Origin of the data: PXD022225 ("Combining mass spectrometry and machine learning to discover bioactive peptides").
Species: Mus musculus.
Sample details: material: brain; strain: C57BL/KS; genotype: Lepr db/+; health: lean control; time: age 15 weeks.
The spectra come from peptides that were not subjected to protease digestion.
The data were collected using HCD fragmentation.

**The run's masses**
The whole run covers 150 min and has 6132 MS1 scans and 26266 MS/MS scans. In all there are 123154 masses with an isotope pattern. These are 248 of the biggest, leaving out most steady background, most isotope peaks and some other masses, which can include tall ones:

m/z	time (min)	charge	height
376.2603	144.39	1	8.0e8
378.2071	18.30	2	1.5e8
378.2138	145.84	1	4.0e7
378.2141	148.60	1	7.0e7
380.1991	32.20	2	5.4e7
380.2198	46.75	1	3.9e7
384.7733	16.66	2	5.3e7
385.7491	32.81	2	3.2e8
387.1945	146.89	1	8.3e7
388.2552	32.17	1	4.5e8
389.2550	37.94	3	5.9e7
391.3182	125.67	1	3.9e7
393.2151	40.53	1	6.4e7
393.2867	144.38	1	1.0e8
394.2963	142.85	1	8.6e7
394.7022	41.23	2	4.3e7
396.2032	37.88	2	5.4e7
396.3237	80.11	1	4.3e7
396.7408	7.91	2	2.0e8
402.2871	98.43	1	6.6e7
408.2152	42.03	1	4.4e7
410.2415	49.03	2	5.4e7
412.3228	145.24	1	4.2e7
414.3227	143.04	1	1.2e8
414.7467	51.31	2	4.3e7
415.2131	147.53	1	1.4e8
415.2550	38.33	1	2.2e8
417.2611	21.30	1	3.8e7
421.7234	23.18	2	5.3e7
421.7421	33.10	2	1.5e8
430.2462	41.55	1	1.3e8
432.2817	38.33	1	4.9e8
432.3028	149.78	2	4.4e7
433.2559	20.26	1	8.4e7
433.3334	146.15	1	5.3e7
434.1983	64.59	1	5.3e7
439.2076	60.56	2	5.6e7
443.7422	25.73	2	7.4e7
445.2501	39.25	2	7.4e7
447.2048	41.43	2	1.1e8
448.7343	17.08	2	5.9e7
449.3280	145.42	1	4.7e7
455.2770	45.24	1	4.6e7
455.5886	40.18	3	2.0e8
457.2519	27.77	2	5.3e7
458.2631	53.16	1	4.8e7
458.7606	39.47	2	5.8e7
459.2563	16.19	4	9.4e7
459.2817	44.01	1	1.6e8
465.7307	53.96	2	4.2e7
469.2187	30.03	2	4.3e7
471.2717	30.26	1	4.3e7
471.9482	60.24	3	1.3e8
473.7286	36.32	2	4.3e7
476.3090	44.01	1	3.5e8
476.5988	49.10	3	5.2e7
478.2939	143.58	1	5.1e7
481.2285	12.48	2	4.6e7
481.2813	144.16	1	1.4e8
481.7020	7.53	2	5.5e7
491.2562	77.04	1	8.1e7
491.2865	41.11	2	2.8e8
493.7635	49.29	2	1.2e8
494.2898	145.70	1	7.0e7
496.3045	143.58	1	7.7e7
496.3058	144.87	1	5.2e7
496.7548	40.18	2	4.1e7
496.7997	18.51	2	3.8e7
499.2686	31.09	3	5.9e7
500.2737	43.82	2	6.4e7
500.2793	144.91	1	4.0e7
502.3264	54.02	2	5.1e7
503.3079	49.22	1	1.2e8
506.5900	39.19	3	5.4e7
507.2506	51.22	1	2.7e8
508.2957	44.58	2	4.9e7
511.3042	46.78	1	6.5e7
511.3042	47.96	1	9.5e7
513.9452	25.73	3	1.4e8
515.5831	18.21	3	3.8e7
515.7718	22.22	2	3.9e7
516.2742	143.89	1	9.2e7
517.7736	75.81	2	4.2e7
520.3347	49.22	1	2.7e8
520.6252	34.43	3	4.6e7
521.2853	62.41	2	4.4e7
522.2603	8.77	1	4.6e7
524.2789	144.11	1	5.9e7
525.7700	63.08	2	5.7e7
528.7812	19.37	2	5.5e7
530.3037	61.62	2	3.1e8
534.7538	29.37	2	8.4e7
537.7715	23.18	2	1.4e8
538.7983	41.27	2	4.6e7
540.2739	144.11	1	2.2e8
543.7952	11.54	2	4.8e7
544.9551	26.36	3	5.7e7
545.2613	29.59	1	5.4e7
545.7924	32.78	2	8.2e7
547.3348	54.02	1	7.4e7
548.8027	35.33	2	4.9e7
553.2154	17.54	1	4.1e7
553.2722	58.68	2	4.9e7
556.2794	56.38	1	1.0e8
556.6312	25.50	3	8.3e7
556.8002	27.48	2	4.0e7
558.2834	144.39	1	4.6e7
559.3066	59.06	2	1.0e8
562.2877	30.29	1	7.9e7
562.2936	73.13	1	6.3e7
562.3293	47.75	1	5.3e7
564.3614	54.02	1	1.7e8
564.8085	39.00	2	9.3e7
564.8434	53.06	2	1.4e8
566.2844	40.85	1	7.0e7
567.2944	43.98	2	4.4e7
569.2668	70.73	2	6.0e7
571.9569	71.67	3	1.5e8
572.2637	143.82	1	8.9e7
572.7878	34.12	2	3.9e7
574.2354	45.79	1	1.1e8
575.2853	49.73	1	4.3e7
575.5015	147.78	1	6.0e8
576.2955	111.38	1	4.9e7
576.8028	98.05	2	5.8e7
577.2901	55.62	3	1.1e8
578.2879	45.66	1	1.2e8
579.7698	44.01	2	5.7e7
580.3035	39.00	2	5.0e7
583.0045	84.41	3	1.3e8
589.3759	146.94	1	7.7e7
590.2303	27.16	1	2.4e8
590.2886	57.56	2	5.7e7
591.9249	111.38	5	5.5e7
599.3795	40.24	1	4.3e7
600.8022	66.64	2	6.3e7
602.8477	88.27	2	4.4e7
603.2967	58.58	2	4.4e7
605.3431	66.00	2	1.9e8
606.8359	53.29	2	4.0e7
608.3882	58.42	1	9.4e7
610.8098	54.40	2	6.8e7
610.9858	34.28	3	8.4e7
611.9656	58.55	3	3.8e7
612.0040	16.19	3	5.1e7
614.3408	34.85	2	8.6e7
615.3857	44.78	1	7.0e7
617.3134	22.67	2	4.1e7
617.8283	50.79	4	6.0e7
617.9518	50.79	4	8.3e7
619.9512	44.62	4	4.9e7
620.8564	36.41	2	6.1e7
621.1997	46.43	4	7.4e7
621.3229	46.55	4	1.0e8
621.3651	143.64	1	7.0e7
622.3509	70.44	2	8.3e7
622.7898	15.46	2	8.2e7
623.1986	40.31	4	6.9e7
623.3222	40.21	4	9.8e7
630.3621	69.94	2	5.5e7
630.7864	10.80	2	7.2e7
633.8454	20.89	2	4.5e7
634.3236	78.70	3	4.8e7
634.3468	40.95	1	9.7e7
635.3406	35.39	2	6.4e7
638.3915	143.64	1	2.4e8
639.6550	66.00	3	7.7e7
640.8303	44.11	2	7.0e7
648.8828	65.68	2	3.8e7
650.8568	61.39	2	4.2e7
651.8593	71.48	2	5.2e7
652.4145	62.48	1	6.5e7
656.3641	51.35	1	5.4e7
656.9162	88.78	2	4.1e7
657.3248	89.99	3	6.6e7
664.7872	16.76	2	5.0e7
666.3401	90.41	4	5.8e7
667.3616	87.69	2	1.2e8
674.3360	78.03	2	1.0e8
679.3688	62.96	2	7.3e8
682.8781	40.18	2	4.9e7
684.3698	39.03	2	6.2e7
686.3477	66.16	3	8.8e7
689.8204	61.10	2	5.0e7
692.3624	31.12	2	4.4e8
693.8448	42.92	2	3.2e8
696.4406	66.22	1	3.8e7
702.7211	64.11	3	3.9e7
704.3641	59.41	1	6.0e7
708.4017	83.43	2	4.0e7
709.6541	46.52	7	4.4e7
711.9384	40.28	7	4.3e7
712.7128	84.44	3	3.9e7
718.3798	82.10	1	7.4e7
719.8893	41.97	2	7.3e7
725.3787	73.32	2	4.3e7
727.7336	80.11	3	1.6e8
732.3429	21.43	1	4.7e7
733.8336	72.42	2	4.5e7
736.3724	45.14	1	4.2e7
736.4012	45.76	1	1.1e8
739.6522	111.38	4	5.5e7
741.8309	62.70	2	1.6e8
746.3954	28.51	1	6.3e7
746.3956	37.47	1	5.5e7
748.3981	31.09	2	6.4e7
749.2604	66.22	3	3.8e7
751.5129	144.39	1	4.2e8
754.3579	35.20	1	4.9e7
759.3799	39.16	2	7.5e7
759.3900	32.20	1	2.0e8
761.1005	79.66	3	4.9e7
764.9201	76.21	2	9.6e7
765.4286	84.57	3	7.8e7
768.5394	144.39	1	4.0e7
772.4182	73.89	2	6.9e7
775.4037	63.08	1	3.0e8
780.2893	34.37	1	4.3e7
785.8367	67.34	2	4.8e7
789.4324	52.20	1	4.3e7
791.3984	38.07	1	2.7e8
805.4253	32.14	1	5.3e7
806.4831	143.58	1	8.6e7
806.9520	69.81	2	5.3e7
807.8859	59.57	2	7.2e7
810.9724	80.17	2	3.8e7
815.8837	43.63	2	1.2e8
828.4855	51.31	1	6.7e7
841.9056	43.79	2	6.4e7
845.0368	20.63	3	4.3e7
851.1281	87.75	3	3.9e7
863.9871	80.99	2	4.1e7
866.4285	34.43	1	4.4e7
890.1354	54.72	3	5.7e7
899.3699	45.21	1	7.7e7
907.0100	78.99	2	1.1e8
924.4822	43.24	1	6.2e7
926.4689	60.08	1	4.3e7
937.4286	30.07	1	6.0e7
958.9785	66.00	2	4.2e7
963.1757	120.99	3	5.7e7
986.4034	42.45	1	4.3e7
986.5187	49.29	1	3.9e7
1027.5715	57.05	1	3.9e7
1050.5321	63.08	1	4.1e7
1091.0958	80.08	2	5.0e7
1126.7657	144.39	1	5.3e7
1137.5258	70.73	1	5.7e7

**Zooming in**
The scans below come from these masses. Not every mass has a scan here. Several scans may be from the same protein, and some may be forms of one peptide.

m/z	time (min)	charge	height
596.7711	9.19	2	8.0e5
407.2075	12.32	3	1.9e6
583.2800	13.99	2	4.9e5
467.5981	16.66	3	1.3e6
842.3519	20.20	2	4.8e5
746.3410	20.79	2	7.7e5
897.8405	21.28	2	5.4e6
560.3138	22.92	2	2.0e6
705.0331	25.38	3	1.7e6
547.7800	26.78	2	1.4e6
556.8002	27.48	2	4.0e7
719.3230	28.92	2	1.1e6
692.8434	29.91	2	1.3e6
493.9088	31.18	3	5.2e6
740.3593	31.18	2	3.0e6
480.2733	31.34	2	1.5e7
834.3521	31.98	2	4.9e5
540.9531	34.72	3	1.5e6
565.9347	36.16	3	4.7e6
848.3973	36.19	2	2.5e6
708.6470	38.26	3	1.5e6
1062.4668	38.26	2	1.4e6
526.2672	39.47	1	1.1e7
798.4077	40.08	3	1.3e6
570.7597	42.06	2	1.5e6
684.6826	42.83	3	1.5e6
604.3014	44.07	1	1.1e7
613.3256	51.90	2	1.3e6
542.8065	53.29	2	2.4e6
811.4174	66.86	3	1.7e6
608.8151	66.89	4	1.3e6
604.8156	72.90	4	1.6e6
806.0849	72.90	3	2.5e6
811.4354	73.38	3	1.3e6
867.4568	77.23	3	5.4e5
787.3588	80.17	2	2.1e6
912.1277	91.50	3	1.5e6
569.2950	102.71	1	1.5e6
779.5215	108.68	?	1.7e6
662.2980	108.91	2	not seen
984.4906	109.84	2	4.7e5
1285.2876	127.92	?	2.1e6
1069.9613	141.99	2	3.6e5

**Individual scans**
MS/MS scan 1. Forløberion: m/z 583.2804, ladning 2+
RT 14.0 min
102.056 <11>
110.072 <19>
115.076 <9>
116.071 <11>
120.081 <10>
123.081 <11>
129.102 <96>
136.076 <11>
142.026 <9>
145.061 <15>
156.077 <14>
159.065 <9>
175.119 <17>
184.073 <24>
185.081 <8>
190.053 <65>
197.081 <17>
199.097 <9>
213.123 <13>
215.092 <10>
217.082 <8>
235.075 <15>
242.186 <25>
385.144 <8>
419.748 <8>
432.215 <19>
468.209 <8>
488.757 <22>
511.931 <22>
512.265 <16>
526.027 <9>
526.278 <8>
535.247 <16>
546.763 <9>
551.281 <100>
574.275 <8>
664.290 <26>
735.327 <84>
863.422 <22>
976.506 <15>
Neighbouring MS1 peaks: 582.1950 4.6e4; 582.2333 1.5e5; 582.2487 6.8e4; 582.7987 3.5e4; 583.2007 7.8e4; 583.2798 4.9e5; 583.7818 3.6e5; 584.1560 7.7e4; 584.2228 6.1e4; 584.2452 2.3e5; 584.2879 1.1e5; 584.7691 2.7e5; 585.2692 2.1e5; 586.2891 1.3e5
Fragment ions: y1 at 175.119 | y5 at 535.247 | y6 at 664.290 | y7 at 735.327 | y8 at 863.422 | y8 2+ at 432.215 | y9 at 976.506 | y9 2+ at 488.757 | b1 at 190.053 | parent-CH4SO 2+ at 551.281 | parent-H2O 2+ at 574.275 | immonium E at 102.056
Match: (+42.01)-M(+15.99)LKAESSGER [very strong]

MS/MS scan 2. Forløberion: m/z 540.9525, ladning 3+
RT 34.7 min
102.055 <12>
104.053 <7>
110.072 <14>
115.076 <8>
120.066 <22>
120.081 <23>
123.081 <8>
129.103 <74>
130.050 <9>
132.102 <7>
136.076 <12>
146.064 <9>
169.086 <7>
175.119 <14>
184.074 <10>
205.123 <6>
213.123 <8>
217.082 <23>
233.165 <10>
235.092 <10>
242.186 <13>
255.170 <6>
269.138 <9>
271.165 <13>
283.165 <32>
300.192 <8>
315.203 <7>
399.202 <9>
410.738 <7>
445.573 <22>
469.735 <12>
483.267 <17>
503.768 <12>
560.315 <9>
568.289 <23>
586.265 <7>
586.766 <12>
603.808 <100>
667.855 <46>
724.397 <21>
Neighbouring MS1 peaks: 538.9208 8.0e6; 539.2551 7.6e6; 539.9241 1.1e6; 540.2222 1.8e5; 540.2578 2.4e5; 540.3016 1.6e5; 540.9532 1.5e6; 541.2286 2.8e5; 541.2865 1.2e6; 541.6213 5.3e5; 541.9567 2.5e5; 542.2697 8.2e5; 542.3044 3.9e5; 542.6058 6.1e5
Fragment ions: y1 at 175.119 | y9 2+ at 503.768 | y10 2+ at 568.289 | y11 2+ at 603.808 | y12 2+ at 667.855 | y12 3+ at 445.573 | y13 2+ at 724.397 | y13 3+ at 483.267 | a1 at 146.064 | immonium E at 102.055 | immonium M at 104.053
Match: (+42.01)-MLKAESSGERTTLR [strong]

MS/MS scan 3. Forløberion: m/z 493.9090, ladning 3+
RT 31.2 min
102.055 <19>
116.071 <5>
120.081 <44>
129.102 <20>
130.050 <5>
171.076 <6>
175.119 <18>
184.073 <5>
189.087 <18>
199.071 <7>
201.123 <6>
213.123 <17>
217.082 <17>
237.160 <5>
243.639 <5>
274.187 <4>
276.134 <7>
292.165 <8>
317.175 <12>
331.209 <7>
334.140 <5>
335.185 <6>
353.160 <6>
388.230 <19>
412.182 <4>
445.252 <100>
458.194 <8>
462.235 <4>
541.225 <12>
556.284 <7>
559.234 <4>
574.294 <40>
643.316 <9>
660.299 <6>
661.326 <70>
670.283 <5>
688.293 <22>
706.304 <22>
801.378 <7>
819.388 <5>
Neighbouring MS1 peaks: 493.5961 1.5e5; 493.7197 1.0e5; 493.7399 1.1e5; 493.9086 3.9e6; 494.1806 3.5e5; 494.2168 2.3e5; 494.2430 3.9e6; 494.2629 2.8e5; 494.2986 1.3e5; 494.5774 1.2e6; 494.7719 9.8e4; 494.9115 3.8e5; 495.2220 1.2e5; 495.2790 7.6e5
Fragment ions: y1 at 175.119 | y2 at 274.187 | y3 at 331.209 | y4 at 388.230 | y5 at 445.252 | y6 at 574.294 | y7 at 661.326 | b5 at 559.234 | b6 at 706.304 | b7 at 819.388 | y6-H2O at 556.284 | y7-H2O at 643.316 | b4-H2O at 412.182 | b5-H2O at 541.225 | b6-H2O at 688.293 | b7-H2O at 801.378 | a1 at 102.055 | a2 at 217.082 | LS internal at 201.123 | GEF internal at 334.140 | KGEF internal at 462.235 | immonium F at 120.081
Match: EDKGEFLSEGGGVR [very strong]

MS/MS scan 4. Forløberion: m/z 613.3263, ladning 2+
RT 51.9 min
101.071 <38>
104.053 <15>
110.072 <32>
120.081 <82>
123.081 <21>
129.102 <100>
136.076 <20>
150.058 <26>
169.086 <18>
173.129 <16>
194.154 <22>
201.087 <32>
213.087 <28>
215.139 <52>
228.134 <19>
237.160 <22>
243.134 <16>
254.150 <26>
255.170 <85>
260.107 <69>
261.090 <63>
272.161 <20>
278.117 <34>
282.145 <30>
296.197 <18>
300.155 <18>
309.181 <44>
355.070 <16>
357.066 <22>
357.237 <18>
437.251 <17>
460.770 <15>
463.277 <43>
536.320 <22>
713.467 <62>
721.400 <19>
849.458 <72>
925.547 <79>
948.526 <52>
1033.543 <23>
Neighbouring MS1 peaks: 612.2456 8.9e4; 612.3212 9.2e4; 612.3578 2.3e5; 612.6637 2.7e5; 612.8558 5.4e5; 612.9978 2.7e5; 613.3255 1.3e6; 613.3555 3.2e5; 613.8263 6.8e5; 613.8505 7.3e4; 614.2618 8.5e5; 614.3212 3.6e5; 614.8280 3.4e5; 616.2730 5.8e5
Fragment ions: y1 at 150.058 | y2 at 278.117 | b4 at 437.251 | b5 at 536.320 | b7 at 721.400 | b9 at 849.458 | b10 at 948.526 | y2-H2O at 260.107 | y2-NH3 at 261.090 | a2 at 173.129 | AGV internal at 228.134 | immonium Q at 101.071 | immonium M at 104.053 | immonium H at 110.072
Match: ISVHVGQAGVQM [very strong]

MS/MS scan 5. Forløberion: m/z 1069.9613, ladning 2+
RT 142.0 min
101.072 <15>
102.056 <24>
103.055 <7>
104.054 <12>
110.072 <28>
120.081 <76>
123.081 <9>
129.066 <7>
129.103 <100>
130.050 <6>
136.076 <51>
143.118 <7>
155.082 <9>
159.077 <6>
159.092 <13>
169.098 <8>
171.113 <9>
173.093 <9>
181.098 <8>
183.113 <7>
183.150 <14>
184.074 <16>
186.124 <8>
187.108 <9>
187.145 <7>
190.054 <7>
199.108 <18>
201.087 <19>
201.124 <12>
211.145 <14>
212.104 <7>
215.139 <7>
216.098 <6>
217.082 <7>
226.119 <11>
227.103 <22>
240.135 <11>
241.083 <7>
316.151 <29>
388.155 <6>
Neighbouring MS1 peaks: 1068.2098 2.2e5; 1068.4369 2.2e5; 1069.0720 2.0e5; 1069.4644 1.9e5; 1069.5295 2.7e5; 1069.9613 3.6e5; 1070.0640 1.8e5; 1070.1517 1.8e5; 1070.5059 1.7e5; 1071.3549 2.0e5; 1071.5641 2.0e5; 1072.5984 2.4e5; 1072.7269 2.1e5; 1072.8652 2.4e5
Fragment ions: no assignments
Match: not identified

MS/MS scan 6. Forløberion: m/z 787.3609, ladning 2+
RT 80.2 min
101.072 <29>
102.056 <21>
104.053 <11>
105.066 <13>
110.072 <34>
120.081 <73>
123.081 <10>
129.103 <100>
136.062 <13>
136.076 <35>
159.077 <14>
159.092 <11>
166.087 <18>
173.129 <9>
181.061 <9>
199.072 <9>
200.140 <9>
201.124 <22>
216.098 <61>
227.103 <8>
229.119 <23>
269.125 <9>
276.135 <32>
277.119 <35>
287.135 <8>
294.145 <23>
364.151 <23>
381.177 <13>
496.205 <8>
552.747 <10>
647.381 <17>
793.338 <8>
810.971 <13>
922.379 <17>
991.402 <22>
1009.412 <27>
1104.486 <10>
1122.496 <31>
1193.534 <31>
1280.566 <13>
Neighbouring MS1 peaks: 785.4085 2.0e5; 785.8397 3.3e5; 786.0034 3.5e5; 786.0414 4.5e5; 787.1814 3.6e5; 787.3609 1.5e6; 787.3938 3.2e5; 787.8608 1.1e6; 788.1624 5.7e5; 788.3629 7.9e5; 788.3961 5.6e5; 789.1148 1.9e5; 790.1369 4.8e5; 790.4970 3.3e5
Fragment ions: y1 at 166.087 | y2 at 294.145 | y3 at 381.177 | b7 at 793.338 | b8 at 922.379 | b9 at 1009.412 | b10 at 1122.496 | b11 at 1193.534 | b12 at 1280.566 | y2-H2O at 276.135 | y2-NH3 at 277.119 | y3-NH3 at 364.151 | b9-H2O at 991.402 | b9-H2O 2+ at 496.205 | b10-H2O at 1104.486 | b10-H2O 2+ at 552.747 | AS internal at 159.077 | SL-CO internal at 173.129 | SL internal at 201.124 | SQ internal at 216.098 | ASQ-H2O internal at 269.125 | ASQ internal at 287.135 | immonium Q at 101.072 | immonium E at 102.056 | immonium F at 120.081
Match: KSGEEDFESLASQF [very strong]

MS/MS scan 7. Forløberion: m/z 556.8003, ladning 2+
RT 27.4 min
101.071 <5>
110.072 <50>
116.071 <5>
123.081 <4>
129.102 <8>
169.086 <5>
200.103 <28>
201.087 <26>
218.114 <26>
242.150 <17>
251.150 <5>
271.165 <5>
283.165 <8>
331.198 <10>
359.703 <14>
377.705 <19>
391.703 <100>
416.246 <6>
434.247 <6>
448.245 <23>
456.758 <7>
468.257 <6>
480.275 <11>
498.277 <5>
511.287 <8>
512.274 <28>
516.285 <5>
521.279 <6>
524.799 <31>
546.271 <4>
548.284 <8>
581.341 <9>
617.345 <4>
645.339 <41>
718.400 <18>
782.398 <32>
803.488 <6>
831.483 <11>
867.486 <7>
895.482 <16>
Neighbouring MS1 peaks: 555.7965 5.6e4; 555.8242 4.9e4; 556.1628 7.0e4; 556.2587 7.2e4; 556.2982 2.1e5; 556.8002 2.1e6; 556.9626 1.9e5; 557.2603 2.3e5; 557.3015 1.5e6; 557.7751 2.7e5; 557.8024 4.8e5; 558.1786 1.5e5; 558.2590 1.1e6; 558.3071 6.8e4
Fragment ions: no assignments
Match: no confident match

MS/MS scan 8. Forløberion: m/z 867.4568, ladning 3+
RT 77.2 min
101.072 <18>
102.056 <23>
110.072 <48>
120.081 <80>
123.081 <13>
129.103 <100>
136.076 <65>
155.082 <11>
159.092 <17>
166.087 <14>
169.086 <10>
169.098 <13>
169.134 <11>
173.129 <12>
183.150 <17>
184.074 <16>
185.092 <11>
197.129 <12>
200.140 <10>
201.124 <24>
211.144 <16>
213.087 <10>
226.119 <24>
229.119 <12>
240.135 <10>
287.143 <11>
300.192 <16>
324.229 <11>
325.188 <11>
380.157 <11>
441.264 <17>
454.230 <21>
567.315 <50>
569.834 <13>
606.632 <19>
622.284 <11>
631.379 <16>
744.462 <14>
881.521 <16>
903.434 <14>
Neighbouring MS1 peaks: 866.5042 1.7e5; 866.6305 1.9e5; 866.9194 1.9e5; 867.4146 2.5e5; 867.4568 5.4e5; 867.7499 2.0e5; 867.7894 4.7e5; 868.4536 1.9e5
Fragment ions: y5 at 631.379 | y6 at 744.462 | y7 at 881.521 | y7 2+ at 441.264 | y10 2+ at 569.834 | b9 at 903.434 | immonium E at 102.056 | immonium H at 110.072 | immonium F at 120.081
Match: ALRTGEMSGPVFTDSGIHIILRTE [weak]

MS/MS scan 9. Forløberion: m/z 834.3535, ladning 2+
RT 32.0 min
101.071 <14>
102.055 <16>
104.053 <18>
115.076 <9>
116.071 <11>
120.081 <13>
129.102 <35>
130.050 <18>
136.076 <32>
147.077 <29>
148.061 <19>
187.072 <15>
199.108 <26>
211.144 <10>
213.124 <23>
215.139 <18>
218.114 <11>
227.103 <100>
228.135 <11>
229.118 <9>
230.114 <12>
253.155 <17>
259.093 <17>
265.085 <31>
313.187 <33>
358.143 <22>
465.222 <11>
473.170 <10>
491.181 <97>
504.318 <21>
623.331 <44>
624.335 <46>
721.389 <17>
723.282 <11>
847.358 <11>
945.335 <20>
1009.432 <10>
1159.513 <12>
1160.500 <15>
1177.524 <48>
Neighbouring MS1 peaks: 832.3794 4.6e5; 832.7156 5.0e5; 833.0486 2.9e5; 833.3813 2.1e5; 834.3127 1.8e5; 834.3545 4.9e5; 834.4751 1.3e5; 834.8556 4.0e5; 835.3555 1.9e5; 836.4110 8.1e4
Fragment ions: y2 at 265.085 | y4 at 491.181 | b11 at 1009.432 | b13 at 1177.524 | y4-H2O at 473.170 | b13-H2O at 1159.513 | b13-NH3 at 1160.500 | PEM internal at 358.143 | immonium Q at 101.071 | immonium E at 102.055 | immonium M at 104.053
Match: GPGQNPESQGGPAPEMD [weak]

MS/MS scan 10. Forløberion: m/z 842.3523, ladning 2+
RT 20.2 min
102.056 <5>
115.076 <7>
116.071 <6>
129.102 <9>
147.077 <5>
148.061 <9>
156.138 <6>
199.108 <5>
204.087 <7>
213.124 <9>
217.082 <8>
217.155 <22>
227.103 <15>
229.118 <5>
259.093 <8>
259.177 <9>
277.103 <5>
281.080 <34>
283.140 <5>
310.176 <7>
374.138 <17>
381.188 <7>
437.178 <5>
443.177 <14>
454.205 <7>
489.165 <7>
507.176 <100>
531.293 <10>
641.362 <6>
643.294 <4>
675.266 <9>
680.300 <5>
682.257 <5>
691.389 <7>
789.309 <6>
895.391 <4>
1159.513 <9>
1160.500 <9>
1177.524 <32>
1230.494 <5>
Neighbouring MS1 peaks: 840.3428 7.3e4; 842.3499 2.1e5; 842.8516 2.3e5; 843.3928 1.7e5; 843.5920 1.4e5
Fragment ions: y2 at 281.080 | y4 at 507.176 | y6 at 675.266 | y8 at 789.309 | y12 at 1230.494 | b5 at 454.205 | b7 at 680.300 | b9 at 895.391 | b13 at 1177.524 | y2-CH4SO at 217.082 | y4-CH4SO at 443.177 | y4-H2O at 489.165 | b5-NH3 at 437.178 | b13-H2O at 1159.513 | b13-NH3 at 1160.500 | PE-CO internal at 199.108 | PE internal at 227.103 | PGQ internal at 283.140 | PEM(+15.99) internal at 374.138 | immonium E at 102.056
Match: GPGQNPESQGGPAPEM(+15.99)D [strong]

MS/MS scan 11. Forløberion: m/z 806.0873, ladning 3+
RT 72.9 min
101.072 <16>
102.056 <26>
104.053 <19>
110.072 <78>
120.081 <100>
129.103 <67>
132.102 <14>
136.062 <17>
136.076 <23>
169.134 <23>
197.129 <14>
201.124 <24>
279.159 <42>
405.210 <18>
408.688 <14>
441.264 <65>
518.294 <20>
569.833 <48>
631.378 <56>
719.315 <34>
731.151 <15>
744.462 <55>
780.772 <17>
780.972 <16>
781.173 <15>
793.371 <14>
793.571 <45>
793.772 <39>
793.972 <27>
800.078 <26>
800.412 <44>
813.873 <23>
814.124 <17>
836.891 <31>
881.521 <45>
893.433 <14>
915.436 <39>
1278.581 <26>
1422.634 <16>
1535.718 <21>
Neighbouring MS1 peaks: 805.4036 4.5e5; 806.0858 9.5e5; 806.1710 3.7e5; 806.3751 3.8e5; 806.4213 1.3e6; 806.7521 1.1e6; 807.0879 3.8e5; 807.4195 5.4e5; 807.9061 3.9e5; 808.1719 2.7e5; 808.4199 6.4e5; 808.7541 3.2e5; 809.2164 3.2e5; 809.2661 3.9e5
Fragment ions: y3 at 405.210 | y4 at 518.294 | y5 at 631.378 | y6 at 744.462 | y7 at 881.521 | y7 2+ at 441.264 | y10 2+ at 569.833 | b7 at 719.315 | b8 2+ at 408.688 | b9 at 915.436 | b12 at 1278.581 | b14 at 1422.634 | b15 at 1535.718 | b16 2+ at 836.891 | b17 2+ at 893.433 | parent-H2O 3+ at 800.078 | parent-NH3 3+ at 800.412 | PV-CO internal at 169.134 | PV internal at 197.129 | immonium E at 102.056 | immonium M at 104.053 | immonium H at 110.072 | immonium F at 120.081
Match: RTGEMSGPVFTDSGIHIILRTE [strong]

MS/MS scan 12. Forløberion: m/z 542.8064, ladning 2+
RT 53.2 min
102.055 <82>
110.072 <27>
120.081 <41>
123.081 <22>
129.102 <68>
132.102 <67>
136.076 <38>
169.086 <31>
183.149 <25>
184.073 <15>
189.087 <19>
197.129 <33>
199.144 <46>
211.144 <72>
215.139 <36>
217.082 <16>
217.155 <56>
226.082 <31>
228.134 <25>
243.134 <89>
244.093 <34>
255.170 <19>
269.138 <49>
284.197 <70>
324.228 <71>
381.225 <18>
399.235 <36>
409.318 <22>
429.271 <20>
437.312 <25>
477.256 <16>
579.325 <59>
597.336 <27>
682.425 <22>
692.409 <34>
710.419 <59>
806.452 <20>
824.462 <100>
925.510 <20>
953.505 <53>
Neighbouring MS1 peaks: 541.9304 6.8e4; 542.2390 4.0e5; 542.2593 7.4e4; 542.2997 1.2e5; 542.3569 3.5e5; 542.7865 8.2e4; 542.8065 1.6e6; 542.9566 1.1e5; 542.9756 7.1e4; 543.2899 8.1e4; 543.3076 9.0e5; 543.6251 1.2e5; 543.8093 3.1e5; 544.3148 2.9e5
Fragment ions: no assignments
Match: no confident match

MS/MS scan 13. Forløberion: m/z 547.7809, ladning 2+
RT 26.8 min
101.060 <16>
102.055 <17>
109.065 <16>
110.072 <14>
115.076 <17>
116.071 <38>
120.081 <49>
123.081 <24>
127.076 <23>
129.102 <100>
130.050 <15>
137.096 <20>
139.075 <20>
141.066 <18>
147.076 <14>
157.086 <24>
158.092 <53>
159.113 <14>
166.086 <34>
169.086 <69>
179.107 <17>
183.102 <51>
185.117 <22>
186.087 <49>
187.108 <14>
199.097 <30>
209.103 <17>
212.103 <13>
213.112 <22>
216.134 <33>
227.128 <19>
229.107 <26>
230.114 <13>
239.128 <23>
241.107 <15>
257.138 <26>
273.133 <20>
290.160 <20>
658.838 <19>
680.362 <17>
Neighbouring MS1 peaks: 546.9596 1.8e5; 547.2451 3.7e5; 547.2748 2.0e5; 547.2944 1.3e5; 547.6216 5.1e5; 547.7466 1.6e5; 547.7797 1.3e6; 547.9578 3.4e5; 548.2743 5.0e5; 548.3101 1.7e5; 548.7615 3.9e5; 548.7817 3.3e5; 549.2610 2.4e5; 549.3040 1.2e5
Fragment ions: y1 at 166.086 | y6 at 680.362 | b2 at 186.087 | a2 at 158.092 | immonium E at 102.055 | immonium F at 120.081
Match: NATQAESKVF [strong]

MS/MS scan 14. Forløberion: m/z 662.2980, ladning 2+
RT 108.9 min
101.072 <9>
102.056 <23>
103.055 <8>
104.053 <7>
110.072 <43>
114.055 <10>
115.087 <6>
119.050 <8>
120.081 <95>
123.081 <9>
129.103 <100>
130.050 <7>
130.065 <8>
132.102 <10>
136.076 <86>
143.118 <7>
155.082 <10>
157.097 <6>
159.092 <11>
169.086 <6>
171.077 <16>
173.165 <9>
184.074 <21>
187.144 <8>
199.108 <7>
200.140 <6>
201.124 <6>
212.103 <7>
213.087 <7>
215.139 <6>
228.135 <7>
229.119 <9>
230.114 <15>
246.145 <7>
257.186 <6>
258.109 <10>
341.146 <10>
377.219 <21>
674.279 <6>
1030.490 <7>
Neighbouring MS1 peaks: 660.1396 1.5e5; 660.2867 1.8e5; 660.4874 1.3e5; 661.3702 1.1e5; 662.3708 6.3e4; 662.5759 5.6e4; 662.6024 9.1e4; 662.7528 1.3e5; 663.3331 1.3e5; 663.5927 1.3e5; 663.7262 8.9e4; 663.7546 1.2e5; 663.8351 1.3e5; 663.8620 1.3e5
Fragment ions: y1 at 132.102 | y2 at 246.145 | b1 at 114.055 | b2 at 171.077 | b3 at 258.109 | y2-H2O at 228.135 | y2-NH3 at 229.119 | a3 at 230.114 | PDQ internal at 341.146 | PDQEGF internal at 674.279 | immonium Q at 101.072 | immonium E at 102.056 | immonium F at 120.081
Match: (+42.01)-AGSPDQEGFFNL [moderate]

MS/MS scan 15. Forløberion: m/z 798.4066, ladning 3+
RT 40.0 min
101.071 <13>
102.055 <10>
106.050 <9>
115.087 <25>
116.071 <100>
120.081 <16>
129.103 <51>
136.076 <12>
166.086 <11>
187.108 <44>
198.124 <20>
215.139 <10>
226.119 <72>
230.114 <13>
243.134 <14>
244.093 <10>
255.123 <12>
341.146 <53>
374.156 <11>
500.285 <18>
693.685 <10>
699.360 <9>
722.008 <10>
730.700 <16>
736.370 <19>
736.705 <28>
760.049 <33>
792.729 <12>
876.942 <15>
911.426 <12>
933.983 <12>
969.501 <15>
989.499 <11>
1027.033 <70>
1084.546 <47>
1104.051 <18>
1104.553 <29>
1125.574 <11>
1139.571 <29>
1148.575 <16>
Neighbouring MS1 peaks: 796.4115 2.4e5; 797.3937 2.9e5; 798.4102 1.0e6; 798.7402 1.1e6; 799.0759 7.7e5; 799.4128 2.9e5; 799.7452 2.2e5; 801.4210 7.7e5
Fragment ions: y1 at 116.071 | y2 at 187.108 | y19 2+ at 1027.033 | y20 2+ at 1084.546 | y21 2+ at 1148.575 | b2 at 226.119 | b3 at 341.146 | b16 2+ at 876.942 | b18 2+ at 989.499 | b20 2+ at 1104.051 | b21 2+ at 1139.571 | y17-H2O 2+ at 933.983 | y18-H2O 2+ at 969.501 | a2 at 198.124 | parent-NH3 3+ at 792.729 | QT internal at 230.114 | QD internal at 244.093 | immonium Q at 101.071 | immonium F at 120.081 | b20 2+ isotope at 1104.553
Match: PQDPAALSFRRNSSPQPQTQAP [strong]

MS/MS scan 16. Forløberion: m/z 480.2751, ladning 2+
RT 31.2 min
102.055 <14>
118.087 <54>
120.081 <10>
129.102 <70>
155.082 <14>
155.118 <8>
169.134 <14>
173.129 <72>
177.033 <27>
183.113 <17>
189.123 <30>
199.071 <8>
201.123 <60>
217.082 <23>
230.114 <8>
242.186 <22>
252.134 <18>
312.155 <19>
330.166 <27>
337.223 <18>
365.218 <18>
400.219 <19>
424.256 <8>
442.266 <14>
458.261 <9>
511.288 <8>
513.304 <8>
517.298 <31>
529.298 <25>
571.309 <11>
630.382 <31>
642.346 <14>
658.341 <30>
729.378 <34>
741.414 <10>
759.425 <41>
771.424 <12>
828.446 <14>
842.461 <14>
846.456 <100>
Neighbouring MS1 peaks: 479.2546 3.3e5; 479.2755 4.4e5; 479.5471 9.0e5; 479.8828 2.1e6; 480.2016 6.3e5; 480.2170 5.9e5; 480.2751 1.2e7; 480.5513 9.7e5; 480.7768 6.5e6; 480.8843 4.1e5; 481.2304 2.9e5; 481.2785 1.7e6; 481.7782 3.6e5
Fragment ions: y1 at 118.087 | y2 at 189.123 | y5 at 517.298 | y6 at 630.382 | y7 at 759.425 | y8 at 846.456 | b2 at 201.123 | b3 at 330.166 | b7 at 771.424 | b8 at 842.461 | y7-H2O at 741.414 | y8-H2O at 828.446 | b2-H2O at 183.113 | b3-H2O at 312.155 | a2 at 173.129 | SE-H2O internal at 199.071 | SE internal at 217.082 | LK internal at 242.186 | KAEA internal at 400.219 | ELKA internal at 442.266 | SELK internal at 458.261 | immonium E at 102.055
Match: ISELKAEAV [very strong]

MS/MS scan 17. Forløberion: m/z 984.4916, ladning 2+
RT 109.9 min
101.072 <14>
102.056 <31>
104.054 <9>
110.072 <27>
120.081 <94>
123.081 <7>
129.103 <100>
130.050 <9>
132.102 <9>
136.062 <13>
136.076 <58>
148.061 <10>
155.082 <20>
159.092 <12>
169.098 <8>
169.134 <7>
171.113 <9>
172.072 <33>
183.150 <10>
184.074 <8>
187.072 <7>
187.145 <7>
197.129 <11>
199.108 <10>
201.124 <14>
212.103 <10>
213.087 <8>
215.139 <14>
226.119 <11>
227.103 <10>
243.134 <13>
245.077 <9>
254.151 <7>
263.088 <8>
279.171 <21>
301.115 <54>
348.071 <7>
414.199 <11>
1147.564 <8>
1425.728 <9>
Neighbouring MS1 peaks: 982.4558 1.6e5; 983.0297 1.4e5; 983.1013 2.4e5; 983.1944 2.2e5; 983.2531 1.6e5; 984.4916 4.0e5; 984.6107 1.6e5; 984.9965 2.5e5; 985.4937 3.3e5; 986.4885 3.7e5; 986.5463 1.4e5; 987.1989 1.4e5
Fragment ions: y1 at 132.102 | y2 at 279.171 | y12 at 1425.728 | b2 at 172.072 | b3 at 301.115 | b4 at 414.199 | immonium E at 102.056 | immonium F at 120.081
Match: NGEIEGLNDTFKELEFL [strong]

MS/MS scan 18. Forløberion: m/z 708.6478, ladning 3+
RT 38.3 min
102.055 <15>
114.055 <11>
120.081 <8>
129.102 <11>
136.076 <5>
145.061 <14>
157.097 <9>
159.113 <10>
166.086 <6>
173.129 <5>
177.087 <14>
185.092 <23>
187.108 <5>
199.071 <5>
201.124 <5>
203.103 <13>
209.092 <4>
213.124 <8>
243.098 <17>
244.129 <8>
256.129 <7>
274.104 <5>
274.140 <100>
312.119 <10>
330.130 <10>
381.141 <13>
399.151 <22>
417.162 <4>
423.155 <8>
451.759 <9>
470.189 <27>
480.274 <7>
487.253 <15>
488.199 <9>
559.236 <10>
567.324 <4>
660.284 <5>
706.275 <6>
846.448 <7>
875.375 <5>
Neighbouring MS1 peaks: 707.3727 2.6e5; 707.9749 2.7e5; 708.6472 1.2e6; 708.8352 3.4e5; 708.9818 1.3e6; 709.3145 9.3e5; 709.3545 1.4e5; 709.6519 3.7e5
Fragment ions: y2 at 177.087 | y3 at 274.140 | b1 at 114.055 | b2 at 243.098 | b3 at 330.130 | b4 at 417.162 | b5 at 488.199 | b6 at 559.236 | b7 at 660.284 | b9 at 875.375 | y3-H2O at 256.129 | b3-H2O at 312.119 | b4-H2O at 399.151 | b5-H2O at 470.189 | SG internal at 145.061 | SP-CO internal at 157.097 | SV-CO internal at 159.113 | SP internal at 185.092 | SV internal at 187.108 | AAT internal at 244.129 | immonium E at 102.055
Match: (+42.01)-AESSAATQSPSVSSSSSGAEPSA [strong]

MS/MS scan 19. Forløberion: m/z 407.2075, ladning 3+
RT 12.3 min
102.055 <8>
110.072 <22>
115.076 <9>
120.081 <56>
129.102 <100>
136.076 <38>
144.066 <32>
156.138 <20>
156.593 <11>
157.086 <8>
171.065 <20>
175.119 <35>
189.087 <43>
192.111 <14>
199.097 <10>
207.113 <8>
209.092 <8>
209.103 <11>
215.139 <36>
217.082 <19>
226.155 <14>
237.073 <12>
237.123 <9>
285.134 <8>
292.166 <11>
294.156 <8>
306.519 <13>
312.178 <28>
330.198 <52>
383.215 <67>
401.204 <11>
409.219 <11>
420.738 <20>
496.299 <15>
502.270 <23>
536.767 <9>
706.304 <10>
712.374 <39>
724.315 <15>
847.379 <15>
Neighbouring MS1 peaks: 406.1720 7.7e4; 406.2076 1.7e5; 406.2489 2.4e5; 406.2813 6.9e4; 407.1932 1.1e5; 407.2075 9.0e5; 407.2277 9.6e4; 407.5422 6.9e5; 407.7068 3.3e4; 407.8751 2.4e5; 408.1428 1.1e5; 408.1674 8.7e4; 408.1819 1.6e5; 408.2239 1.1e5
Fragment ions: no assignments
Match: unassigned

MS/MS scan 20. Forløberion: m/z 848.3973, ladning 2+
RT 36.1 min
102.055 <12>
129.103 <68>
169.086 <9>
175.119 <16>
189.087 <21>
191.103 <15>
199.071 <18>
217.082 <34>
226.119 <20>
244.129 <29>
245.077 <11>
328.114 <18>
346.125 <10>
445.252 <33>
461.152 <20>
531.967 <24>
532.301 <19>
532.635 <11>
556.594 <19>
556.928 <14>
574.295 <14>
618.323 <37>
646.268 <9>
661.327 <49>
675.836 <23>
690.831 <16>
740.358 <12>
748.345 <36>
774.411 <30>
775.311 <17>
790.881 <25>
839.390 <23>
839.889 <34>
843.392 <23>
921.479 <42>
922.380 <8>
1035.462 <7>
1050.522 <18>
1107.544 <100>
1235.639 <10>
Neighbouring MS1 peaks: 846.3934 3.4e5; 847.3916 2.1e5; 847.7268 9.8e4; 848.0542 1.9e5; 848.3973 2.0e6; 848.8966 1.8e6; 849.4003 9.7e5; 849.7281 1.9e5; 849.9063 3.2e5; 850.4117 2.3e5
Against scan 3, the neutral mass is about 216.07 Da heavier. Recurring here: scan 3's y1, y5, y6 and y7. Moved by the same mass: scan 3's b5 to 775.311 (b7 here), b6 to 922.380 (b8 here), b7 to 1035.462 (b9 here).
Fragment ions: y1 at 175.119 | y5 at 445.252 | y6 at 574.295 | y7 at 661.327 | y8 at 774.411 | y9 at 921.479 | y10 at 1050.522 | y11 at 1107.544 | y12 at 1235.639 | y12 2+ at 618.323 | y13 2+ at 675.836 | y14 2+ at 740.358 | y15 2+ at 790.881 | b2 at 217.082 | b3 at 346.125 | b4 at 461.152 | b6 at 646.268 | b7 at 775.311 | b8 at 922.380 | b9 at 1035.462 | b2-H2O at 199.071 | b3-H2O at 328.114 | a2 at 189.087 | parent-H2O 2+ at 839.390 | parent-NH3 2+ at 839.889 | DK internal at 244.129 | ED internal at 245.077 | immonium E at 102.055
Match: DTEDKGEFLSEGGGVR [very strong]

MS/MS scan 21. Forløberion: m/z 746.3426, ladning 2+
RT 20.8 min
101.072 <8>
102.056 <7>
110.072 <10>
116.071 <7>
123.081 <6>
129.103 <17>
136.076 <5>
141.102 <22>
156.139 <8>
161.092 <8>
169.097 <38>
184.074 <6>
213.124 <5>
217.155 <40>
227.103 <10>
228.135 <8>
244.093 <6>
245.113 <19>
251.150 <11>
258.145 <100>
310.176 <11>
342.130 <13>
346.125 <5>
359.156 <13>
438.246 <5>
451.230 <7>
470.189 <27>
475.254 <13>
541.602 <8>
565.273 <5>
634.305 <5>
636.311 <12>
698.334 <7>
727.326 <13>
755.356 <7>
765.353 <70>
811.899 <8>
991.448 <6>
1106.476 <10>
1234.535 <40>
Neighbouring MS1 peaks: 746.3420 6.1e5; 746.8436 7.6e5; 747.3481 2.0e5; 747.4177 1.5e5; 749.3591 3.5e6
Fragment ions: y2 at 161.092 | y3 at 258.145 | y7 at 727.326 | b2 at 251.150 | b4 at 451.230 | b5 at 565.273 | b6 at 636.311 | b7 at 765.353 | b9 at 991.448 | b10 at 1106.476 | b11 at 1234.535 | PA-CO internal at 141.102 | PA internal at 169.097 | EP internal at 227.103 | EN internal at 244.093 | PED internal at 342.130 | PEDQ internal at 470.189 | immonium Q at 101.072 | immonium E at 102.056 | immonium H at 110.072
Match: HLAENAEPEDQPAA [very strong]

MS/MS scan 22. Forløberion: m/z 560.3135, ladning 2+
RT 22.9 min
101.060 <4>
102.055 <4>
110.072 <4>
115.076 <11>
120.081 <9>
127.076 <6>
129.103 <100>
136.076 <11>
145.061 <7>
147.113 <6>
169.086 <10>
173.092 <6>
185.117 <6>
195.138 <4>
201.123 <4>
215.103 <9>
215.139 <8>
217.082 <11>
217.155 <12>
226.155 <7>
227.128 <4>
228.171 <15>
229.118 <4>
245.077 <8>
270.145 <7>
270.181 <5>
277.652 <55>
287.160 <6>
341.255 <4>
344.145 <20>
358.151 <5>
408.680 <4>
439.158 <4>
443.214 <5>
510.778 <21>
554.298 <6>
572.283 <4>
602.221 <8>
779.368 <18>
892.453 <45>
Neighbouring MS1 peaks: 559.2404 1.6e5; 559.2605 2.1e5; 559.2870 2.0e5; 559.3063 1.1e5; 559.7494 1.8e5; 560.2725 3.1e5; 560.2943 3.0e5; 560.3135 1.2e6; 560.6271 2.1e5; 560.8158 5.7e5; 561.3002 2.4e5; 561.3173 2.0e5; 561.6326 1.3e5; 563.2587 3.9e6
Fragment ions: y1 at 147.113 | y7 at 779.368 | y8 at 892.453 | y9 2+ at 510.778 | b2 at 228.171 | b3 at 341.255 | y1-H2O at 129.103 | immonium E at 102.055 | immonium F at 120.081
Match: VKLGNNFAEK [strong]

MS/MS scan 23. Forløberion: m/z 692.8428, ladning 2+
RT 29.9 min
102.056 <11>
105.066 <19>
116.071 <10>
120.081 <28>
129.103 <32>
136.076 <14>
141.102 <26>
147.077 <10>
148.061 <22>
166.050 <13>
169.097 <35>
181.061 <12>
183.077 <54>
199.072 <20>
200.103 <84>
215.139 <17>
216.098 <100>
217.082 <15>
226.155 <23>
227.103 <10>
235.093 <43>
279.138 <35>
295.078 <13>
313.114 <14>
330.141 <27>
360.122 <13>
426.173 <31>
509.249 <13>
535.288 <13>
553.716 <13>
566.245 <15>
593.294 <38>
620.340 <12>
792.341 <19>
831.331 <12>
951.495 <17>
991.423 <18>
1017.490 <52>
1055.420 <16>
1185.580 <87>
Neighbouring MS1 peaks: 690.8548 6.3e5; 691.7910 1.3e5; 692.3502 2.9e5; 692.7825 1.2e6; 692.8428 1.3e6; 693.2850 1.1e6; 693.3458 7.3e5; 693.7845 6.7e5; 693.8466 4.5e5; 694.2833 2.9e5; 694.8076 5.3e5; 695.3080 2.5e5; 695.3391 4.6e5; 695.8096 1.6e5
Fragment ions: y1 at 148.061 | y2 at 235.093 | y5 at 566.245 | y7 at 792.341 | y9 at 1017.490 | y9 2+ at 509.249 | y11 at 1185.580 | y11 2+ at 593.294 | b2 at 200.103 | y2-H2O at 217.082 | b2-NH3 at 183.077 | PA-CO internal at 141.102 | PA internal at 169.097 | PK internal at 226.155 | PE internal at 227.103 | PAPKPE internal at 620.340 | immonium E at 102.056 | immonium F at 120.081
Match: AQPAPKPEPSFSE [very strong]

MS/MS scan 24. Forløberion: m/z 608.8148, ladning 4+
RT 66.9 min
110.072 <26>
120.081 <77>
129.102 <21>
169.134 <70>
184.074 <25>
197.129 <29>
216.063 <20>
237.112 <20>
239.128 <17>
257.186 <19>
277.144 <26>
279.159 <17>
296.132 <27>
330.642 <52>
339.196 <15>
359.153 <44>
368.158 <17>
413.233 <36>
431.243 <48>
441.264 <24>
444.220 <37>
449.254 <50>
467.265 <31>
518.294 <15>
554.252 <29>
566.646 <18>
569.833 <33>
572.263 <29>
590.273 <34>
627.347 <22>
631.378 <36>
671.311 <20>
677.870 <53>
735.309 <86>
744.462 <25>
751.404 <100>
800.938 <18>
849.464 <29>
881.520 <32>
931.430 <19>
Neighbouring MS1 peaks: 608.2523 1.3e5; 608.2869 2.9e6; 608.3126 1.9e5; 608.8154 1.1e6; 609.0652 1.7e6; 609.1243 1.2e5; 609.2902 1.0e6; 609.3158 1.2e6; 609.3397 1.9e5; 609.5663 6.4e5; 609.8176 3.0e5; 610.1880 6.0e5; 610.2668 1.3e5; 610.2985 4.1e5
Against scan 11, this peptide measures about 15.99 Da heavier. Shared peaks include scan 11's y4, y5, y6, y7, y7 2+ and y10 2+. Moved by the same mass: scan 11's b7 to 735.309, b9 to 931.430.
Fragment ions: y4 at 518.294 | y5 at 631.378 | y6 at 744.462 | y7 at 881.520 | y7 2+ at 441.264 | y10 2+ at 569.833 | y11 2+ at 627.347 | y12 2+ at 677.870 | y13 2+ at 751.404 | y14 2+ at 800.938 | y15 2+ at 849.464 | y15 3+ at 566.646 | b4 at 444.220 | b5 2+ at 296.132 | b7 at 735.309 | b7 2+ at 368.158 | b9 at 931.430 | b11 2+ at 590.273 | b6-H2O 2+ at 330.642 | b7-CH4SO at 671.311 | b7-H2O 2+ at 359.153 | PV-CO internal at 169.134 | PV internal at 197.129 | immonium H at 110.072 | immonium F at 120.081
Match: RTGEM(+15.99)SGPVFTDSGIHIILRTE [very strong]

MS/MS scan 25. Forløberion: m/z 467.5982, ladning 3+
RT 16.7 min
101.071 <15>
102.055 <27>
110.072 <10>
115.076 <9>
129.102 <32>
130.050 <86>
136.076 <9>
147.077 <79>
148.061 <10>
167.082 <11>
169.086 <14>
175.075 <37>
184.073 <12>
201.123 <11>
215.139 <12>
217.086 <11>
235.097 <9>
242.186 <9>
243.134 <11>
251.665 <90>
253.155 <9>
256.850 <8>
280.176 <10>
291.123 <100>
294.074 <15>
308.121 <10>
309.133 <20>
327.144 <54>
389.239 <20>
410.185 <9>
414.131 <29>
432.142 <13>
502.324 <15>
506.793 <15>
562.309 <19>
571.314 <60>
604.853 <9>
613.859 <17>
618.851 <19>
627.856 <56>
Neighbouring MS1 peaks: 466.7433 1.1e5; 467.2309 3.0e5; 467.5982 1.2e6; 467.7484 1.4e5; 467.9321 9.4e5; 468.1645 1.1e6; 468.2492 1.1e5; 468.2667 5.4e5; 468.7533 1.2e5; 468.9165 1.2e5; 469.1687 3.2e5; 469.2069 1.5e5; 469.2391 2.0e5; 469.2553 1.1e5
Fragment ions: no assignments
Match: no reliable match

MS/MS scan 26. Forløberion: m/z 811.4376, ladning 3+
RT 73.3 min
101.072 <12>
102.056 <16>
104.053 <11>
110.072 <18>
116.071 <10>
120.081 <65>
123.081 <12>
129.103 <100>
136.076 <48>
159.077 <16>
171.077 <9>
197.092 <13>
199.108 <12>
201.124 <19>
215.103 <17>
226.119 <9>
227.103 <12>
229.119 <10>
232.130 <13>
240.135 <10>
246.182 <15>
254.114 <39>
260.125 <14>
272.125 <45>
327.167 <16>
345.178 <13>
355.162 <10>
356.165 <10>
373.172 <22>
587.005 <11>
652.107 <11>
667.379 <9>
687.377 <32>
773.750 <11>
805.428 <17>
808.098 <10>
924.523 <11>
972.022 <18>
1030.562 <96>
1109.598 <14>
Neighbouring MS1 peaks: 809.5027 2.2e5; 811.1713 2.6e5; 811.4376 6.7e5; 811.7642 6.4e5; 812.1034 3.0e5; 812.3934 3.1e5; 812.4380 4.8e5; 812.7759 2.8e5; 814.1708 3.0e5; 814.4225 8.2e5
Fragment ions: y2 at 246.182 | y17 2+ at 924.523 | y19 2+ at 1030.562 | y21 2+ at 1109.598 | y22 3+ at 773.750 | b2 at 215.103 | b3 at 272.125 | b4 at 373.172 | b2-H2O at 197.092 | b3-H2O at 254.114 | b4-H2O at 355.162 | a4 at 345.178 | parent-H2O 3+ at 805.428 | TG internal at 159.077 | TP internal at 199.108 | TGT internal at 260.125 | immonium Q at 101.072 | immonium E at 102.056 | immonium F at 120.081
Match: (+42.01)-ATGTPDSQARFGQSVKGLLTEKV [weak]

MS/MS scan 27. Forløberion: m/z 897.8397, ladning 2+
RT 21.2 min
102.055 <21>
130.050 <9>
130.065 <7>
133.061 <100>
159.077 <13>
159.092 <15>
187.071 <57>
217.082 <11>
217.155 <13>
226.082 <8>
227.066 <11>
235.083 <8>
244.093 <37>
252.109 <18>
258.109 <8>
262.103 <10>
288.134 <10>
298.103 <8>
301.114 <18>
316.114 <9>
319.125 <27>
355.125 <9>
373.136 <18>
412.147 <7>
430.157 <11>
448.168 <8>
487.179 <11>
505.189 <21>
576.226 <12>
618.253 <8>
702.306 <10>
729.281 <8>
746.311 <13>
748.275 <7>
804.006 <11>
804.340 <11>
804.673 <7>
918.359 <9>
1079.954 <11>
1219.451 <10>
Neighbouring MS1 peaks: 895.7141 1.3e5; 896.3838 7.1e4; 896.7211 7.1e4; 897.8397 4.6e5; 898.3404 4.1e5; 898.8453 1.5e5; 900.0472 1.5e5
Fragment ions: y1 at 133.061 | y2 at 262.103 | y3 at 319.125 | y4 at 448.168 | y5 at 505.189 | y6 at 576.226 | y8 at 748.275 | b2 at 288.134 | b5 at 618.253 | b6 at 746.311 | b8 at 918.359 | b11 at 1219.451 | y2-H2O at 244.093 | y3-H2O at 301.114 | y4-H2O at 430.157 | y5-H2O at 487.179 | b6-NH3 at 729.281 | EG-CO internal at 159.077 | EG internal at 187.071 | SE internal at 217.082 | AGE internal at 258.109 | EGE-H2O internal at 298.103 | EGE internal at 316.114 | EGDA internal at 373.136 | immonium E at 102.055 | immonium W at 159.092
Match: WTSENQGDEGDAGEGEN [very strong]

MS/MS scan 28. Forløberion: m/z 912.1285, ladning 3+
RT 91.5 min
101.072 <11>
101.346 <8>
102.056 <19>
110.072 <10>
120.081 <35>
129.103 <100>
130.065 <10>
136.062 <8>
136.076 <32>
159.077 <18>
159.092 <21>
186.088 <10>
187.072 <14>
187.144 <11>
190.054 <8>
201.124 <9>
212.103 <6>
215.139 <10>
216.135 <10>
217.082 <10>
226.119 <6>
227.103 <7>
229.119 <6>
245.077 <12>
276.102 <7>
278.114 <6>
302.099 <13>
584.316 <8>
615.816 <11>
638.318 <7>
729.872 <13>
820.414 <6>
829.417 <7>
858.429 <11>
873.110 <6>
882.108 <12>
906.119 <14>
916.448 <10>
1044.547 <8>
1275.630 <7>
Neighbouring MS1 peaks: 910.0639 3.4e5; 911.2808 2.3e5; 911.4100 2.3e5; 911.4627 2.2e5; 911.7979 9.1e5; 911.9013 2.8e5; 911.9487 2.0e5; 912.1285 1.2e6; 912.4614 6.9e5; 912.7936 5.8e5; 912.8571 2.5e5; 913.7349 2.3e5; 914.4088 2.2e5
Fragment ions: no assignments
Match: not identified

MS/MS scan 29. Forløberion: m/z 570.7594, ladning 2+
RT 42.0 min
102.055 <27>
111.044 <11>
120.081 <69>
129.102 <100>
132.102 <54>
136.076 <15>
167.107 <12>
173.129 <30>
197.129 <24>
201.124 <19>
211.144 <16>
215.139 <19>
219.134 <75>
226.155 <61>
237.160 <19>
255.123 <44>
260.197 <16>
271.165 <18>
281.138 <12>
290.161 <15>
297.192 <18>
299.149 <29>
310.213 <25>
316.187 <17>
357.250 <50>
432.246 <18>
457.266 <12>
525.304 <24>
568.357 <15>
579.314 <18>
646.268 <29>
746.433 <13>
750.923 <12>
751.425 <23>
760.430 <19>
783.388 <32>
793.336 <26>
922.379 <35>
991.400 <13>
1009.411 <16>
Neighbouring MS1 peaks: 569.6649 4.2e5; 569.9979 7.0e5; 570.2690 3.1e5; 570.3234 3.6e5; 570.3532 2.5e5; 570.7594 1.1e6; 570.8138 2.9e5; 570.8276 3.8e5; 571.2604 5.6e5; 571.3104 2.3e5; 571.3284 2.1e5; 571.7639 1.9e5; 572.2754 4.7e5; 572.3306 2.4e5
Relative to scan 6, the neutral mass is about 433.20 Da lighter. Shared peaks include scan 6's b7, b8 and b9.
Fragment ions: y1 at 132.102 | y2 at 219.134 | b6 at 646.268 | b7 at 793.336 | b8 at 922.379 | b9 at 1009.411 | y2-H2O at 201.124 | b9-H2O at 991.400 | immonium E at 102.055 | immonium F at 120.081
Match: KSGEEDFESL [strong]

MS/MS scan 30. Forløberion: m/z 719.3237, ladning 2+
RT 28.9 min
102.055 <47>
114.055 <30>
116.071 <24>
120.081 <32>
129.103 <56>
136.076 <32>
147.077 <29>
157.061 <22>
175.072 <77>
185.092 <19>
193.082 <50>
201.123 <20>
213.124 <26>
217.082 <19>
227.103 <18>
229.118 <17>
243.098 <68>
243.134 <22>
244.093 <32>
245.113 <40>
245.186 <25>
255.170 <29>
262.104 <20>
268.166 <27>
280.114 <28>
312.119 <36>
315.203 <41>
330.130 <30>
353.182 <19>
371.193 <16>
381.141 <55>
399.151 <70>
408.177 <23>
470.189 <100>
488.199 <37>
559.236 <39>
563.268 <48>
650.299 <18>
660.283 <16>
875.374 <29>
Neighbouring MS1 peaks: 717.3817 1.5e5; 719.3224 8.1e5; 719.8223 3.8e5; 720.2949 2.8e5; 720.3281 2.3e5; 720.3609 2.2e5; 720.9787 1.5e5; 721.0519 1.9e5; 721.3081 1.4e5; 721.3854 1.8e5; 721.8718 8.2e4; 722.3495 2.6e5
Compared with scan 18, this peptide measures about 686.29 Da lighter. The peaks in common include scan 18's b1, b2, b3, b5, b6, b7 and b9.
Fragment ions: y2 at 193.082 | y3 at 280.114 | y6 at 563.268 | y7 at 650.299 | b1 at 114.055 | b2 at 243.098 | b3 at 330.130 | b5 at 488.199 | b6 at 559.236 | b7 at 660.283 | b9 at 875.374 | y2-H2O at 175.072 | y3-H2O at 262.104 | b3-H2O at 312.119 | b4-H2O at 399.151 | b5-H2O at 470.189 | SP internal at 185.092 | ES internal at 217.082 | SPSV internal at 371.193 | immonium E at 102.055
Match: (+42.01)-AESSAATQSPSVSSS [very strong]

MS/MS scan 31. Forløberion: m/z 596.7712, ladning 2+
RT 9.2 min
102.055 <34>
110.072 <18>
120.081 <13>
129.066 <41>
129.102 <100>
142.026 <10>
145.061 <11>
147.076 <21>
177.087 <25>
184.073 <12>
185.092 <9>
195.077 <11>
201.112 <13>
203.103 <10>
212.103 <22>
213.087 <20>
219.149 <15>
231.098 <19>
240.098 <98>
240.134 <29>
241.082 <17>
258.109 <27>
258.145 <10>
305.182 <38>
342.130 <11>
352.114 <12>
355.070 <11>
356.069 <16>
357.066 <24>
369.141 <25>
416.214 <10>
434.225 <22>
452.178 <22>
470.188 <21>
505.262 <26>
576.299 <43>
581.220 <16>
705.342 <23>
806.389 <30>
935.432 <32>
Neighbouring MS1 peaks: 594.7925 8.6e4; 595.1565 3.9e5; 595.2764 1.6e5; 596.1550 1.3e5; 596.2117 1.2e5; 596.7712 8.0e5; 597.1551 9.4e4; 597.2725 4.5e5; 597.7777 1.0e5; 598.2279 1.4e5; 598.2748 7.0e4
Fragment ions: y2 at 177.087 | y3 at 305.182 | y4 at 434.225 | y5 at 505.262 | y6 at 576.299 | y7 at 705.342 | y8 at 806.389 | y9 at 935.432 | b2 at 258.109 | y4-H2O at 416.214 | b2-H2O at 240.098 | b2-NH3 at 241.082 | b3-H2O at 369.141 | b4-H2O at 470.188 | a1 at 102.055 | ET-CO internal at 203.103 | ET-H2O internal at 213.087 | ET internal at 231.098 | EK-H2O internal at 240.134 | EK internal at 258.145
Match: EQETEAAEKSA [very strong]

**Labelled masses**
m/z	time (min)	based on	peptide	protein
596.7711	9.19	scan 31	EQETEAAEKSA	Nsg1
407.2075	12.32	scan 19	no label	-
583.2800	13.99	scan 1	(+42.01)-M(+15.99)LKAESSGER	Ppp1r9a
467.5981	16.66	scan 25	no label	-
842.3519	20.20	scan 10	GPGQNPESQGGPAPEM(+15.99)D	Pcp2
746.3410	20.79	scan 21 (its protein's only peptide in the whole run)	HLAENAEPEDQPAA	Ccdc28b (rests on one peptide)
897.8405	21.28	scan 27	WTSENQGDEGDAGEGEN	Ywhab
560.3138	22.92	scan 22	VKLGNNFAEK	Nsg1
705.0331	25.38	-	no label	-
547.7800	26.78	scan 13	NATQAESKVF	Ywhab
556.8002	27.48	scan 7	no label	-
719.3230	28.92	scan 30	(+42.01)-AESSAATQSPSVSSS	Rtn3
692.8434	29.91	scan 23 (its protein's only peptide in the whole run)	AQPAPKPEPSFSE	Sirpa (rests on one peptide)
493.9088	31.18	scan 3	EDKGEFLSEGGGVR	Fga
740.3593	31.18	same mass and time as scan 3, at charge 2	EDKGEFLSEGGGVR	Fga
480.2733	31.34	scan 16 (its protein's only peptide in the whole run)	ISELKAEAV	Igfbp5 (rests on one peptide)
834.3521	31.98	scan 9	GPGQNPESQGGPAPEMD (uncertain)	Pcp2, if the peptide is right
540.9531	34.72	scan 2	(+42.01)-MLKAESSGERTTLR	Ppp1r9a
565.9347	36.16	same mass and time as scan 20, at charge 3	DTEDKGEFLSEGGGVR	Fga
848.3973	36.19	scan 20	DTEDKGEFLSEGGGVR	Fga
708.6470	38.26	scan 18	(+42.01)-AESSAATQSPSVSSSSSGAEPSA	Rtn3
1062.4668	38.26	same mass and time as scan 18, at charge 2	(+42.01)-AESSAATQSPSVSSSSSGAEPSA	Rtn3
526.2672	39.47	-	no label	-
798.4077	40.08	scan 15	PQDPAALSFRRNSSPQPQTQAP	Pcp2
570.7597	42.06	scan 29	KSGEEDFESL	Pin1
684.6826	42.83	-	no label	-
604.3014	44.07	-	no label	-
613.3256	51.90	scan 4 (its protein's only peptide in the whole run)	ISVHVGQAGVQM	Tuba4a (rests on one peptide)
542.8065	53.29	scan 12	no label	-
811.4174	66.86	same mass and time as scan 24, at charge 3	RTGEM(+15.99)SGPVFTDSGIHIILRTE	Pin1
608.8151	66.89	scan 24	RTGEM(+15.99)SGPVFTDSGIHIILRTE	Pin1
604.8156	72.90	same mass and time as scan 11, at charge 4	RTGEMSGPVFTDSGIHIILRTE	Pin1
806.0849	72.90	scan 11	RTGEMSGPVFTDSGIHIILRTE	Pin1
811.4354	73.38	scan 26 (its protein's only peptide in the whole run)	(+42.01)-ATGTPDSQARFGQSVKGLLTEKV (uncertain)	Borcs7, if the peptide is right (rests on one peptide)
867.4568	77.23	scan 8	ALRTGEMSGPVFTDSGIHIILRTE (uncertain)	Pin1, if the peptide is right
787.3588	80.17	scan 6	KSGEEDFESLASQF	Pin1
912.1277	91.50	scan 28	no label	-
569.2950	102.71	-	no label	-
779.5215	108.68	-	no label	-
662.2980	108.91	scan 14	(+42.01)-AGSPDQEGFFNL (uncertain)	Pcp2, if the peptide is right
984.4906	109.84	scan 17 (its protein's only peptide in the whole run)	NGEIEGLNDTFKELEFL	Anp32e (rests on one peptide)
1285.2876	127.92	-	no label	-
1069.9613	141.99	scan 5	no label	-

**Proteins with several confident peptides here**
- Scans 1 and 2: 2 peptides of Neurabin-1 (Ppp1r9a, H3BJD6). These scans cover residues 1-14 of its 1292 residues.
- Scans 3 and 20: 2 peptides of Fibrinogen alpha chain (Fga, E9PV24). These scans cover residues 21-36 of its 789 residues.
- Scans 6, 11, 24 and 29: 3 peptides of Peptidyl-prolyl cis-trans isomerase NIMA-interacting 1 (Pin1, Q9QUR7). These scans cover residues 99-112 and 144-165 of its 165 residues. Scan 8 may belong here too.
- Scans 10 and 15: 2 peptides of Purkinje cell protein 2 (Pcp2, P12660). These scans cover residues 32-48 and 99-120 of its 120 residues. Scans 9 and 14 may belong here too.
- Scans 13 and 27: 2 peptides of 14-3-3 protein beta/alpha (Ywhab, Q9CQV8). These scans cover residues 110-119 and 230-246 of its 246 residues.
- Scans 18 and 30: 2 peptides of Reticulon-3 (Rtn3, Q9ES97). These scans cover residues 2-24 of its 964 residues.
- Scans 22 and 31: 2 peptides of Neuronal vesicle trafficking-associated protein 1 (Nsg1, Q62092). These scans cover residues 2-11 and 175-185 of its 185 residues.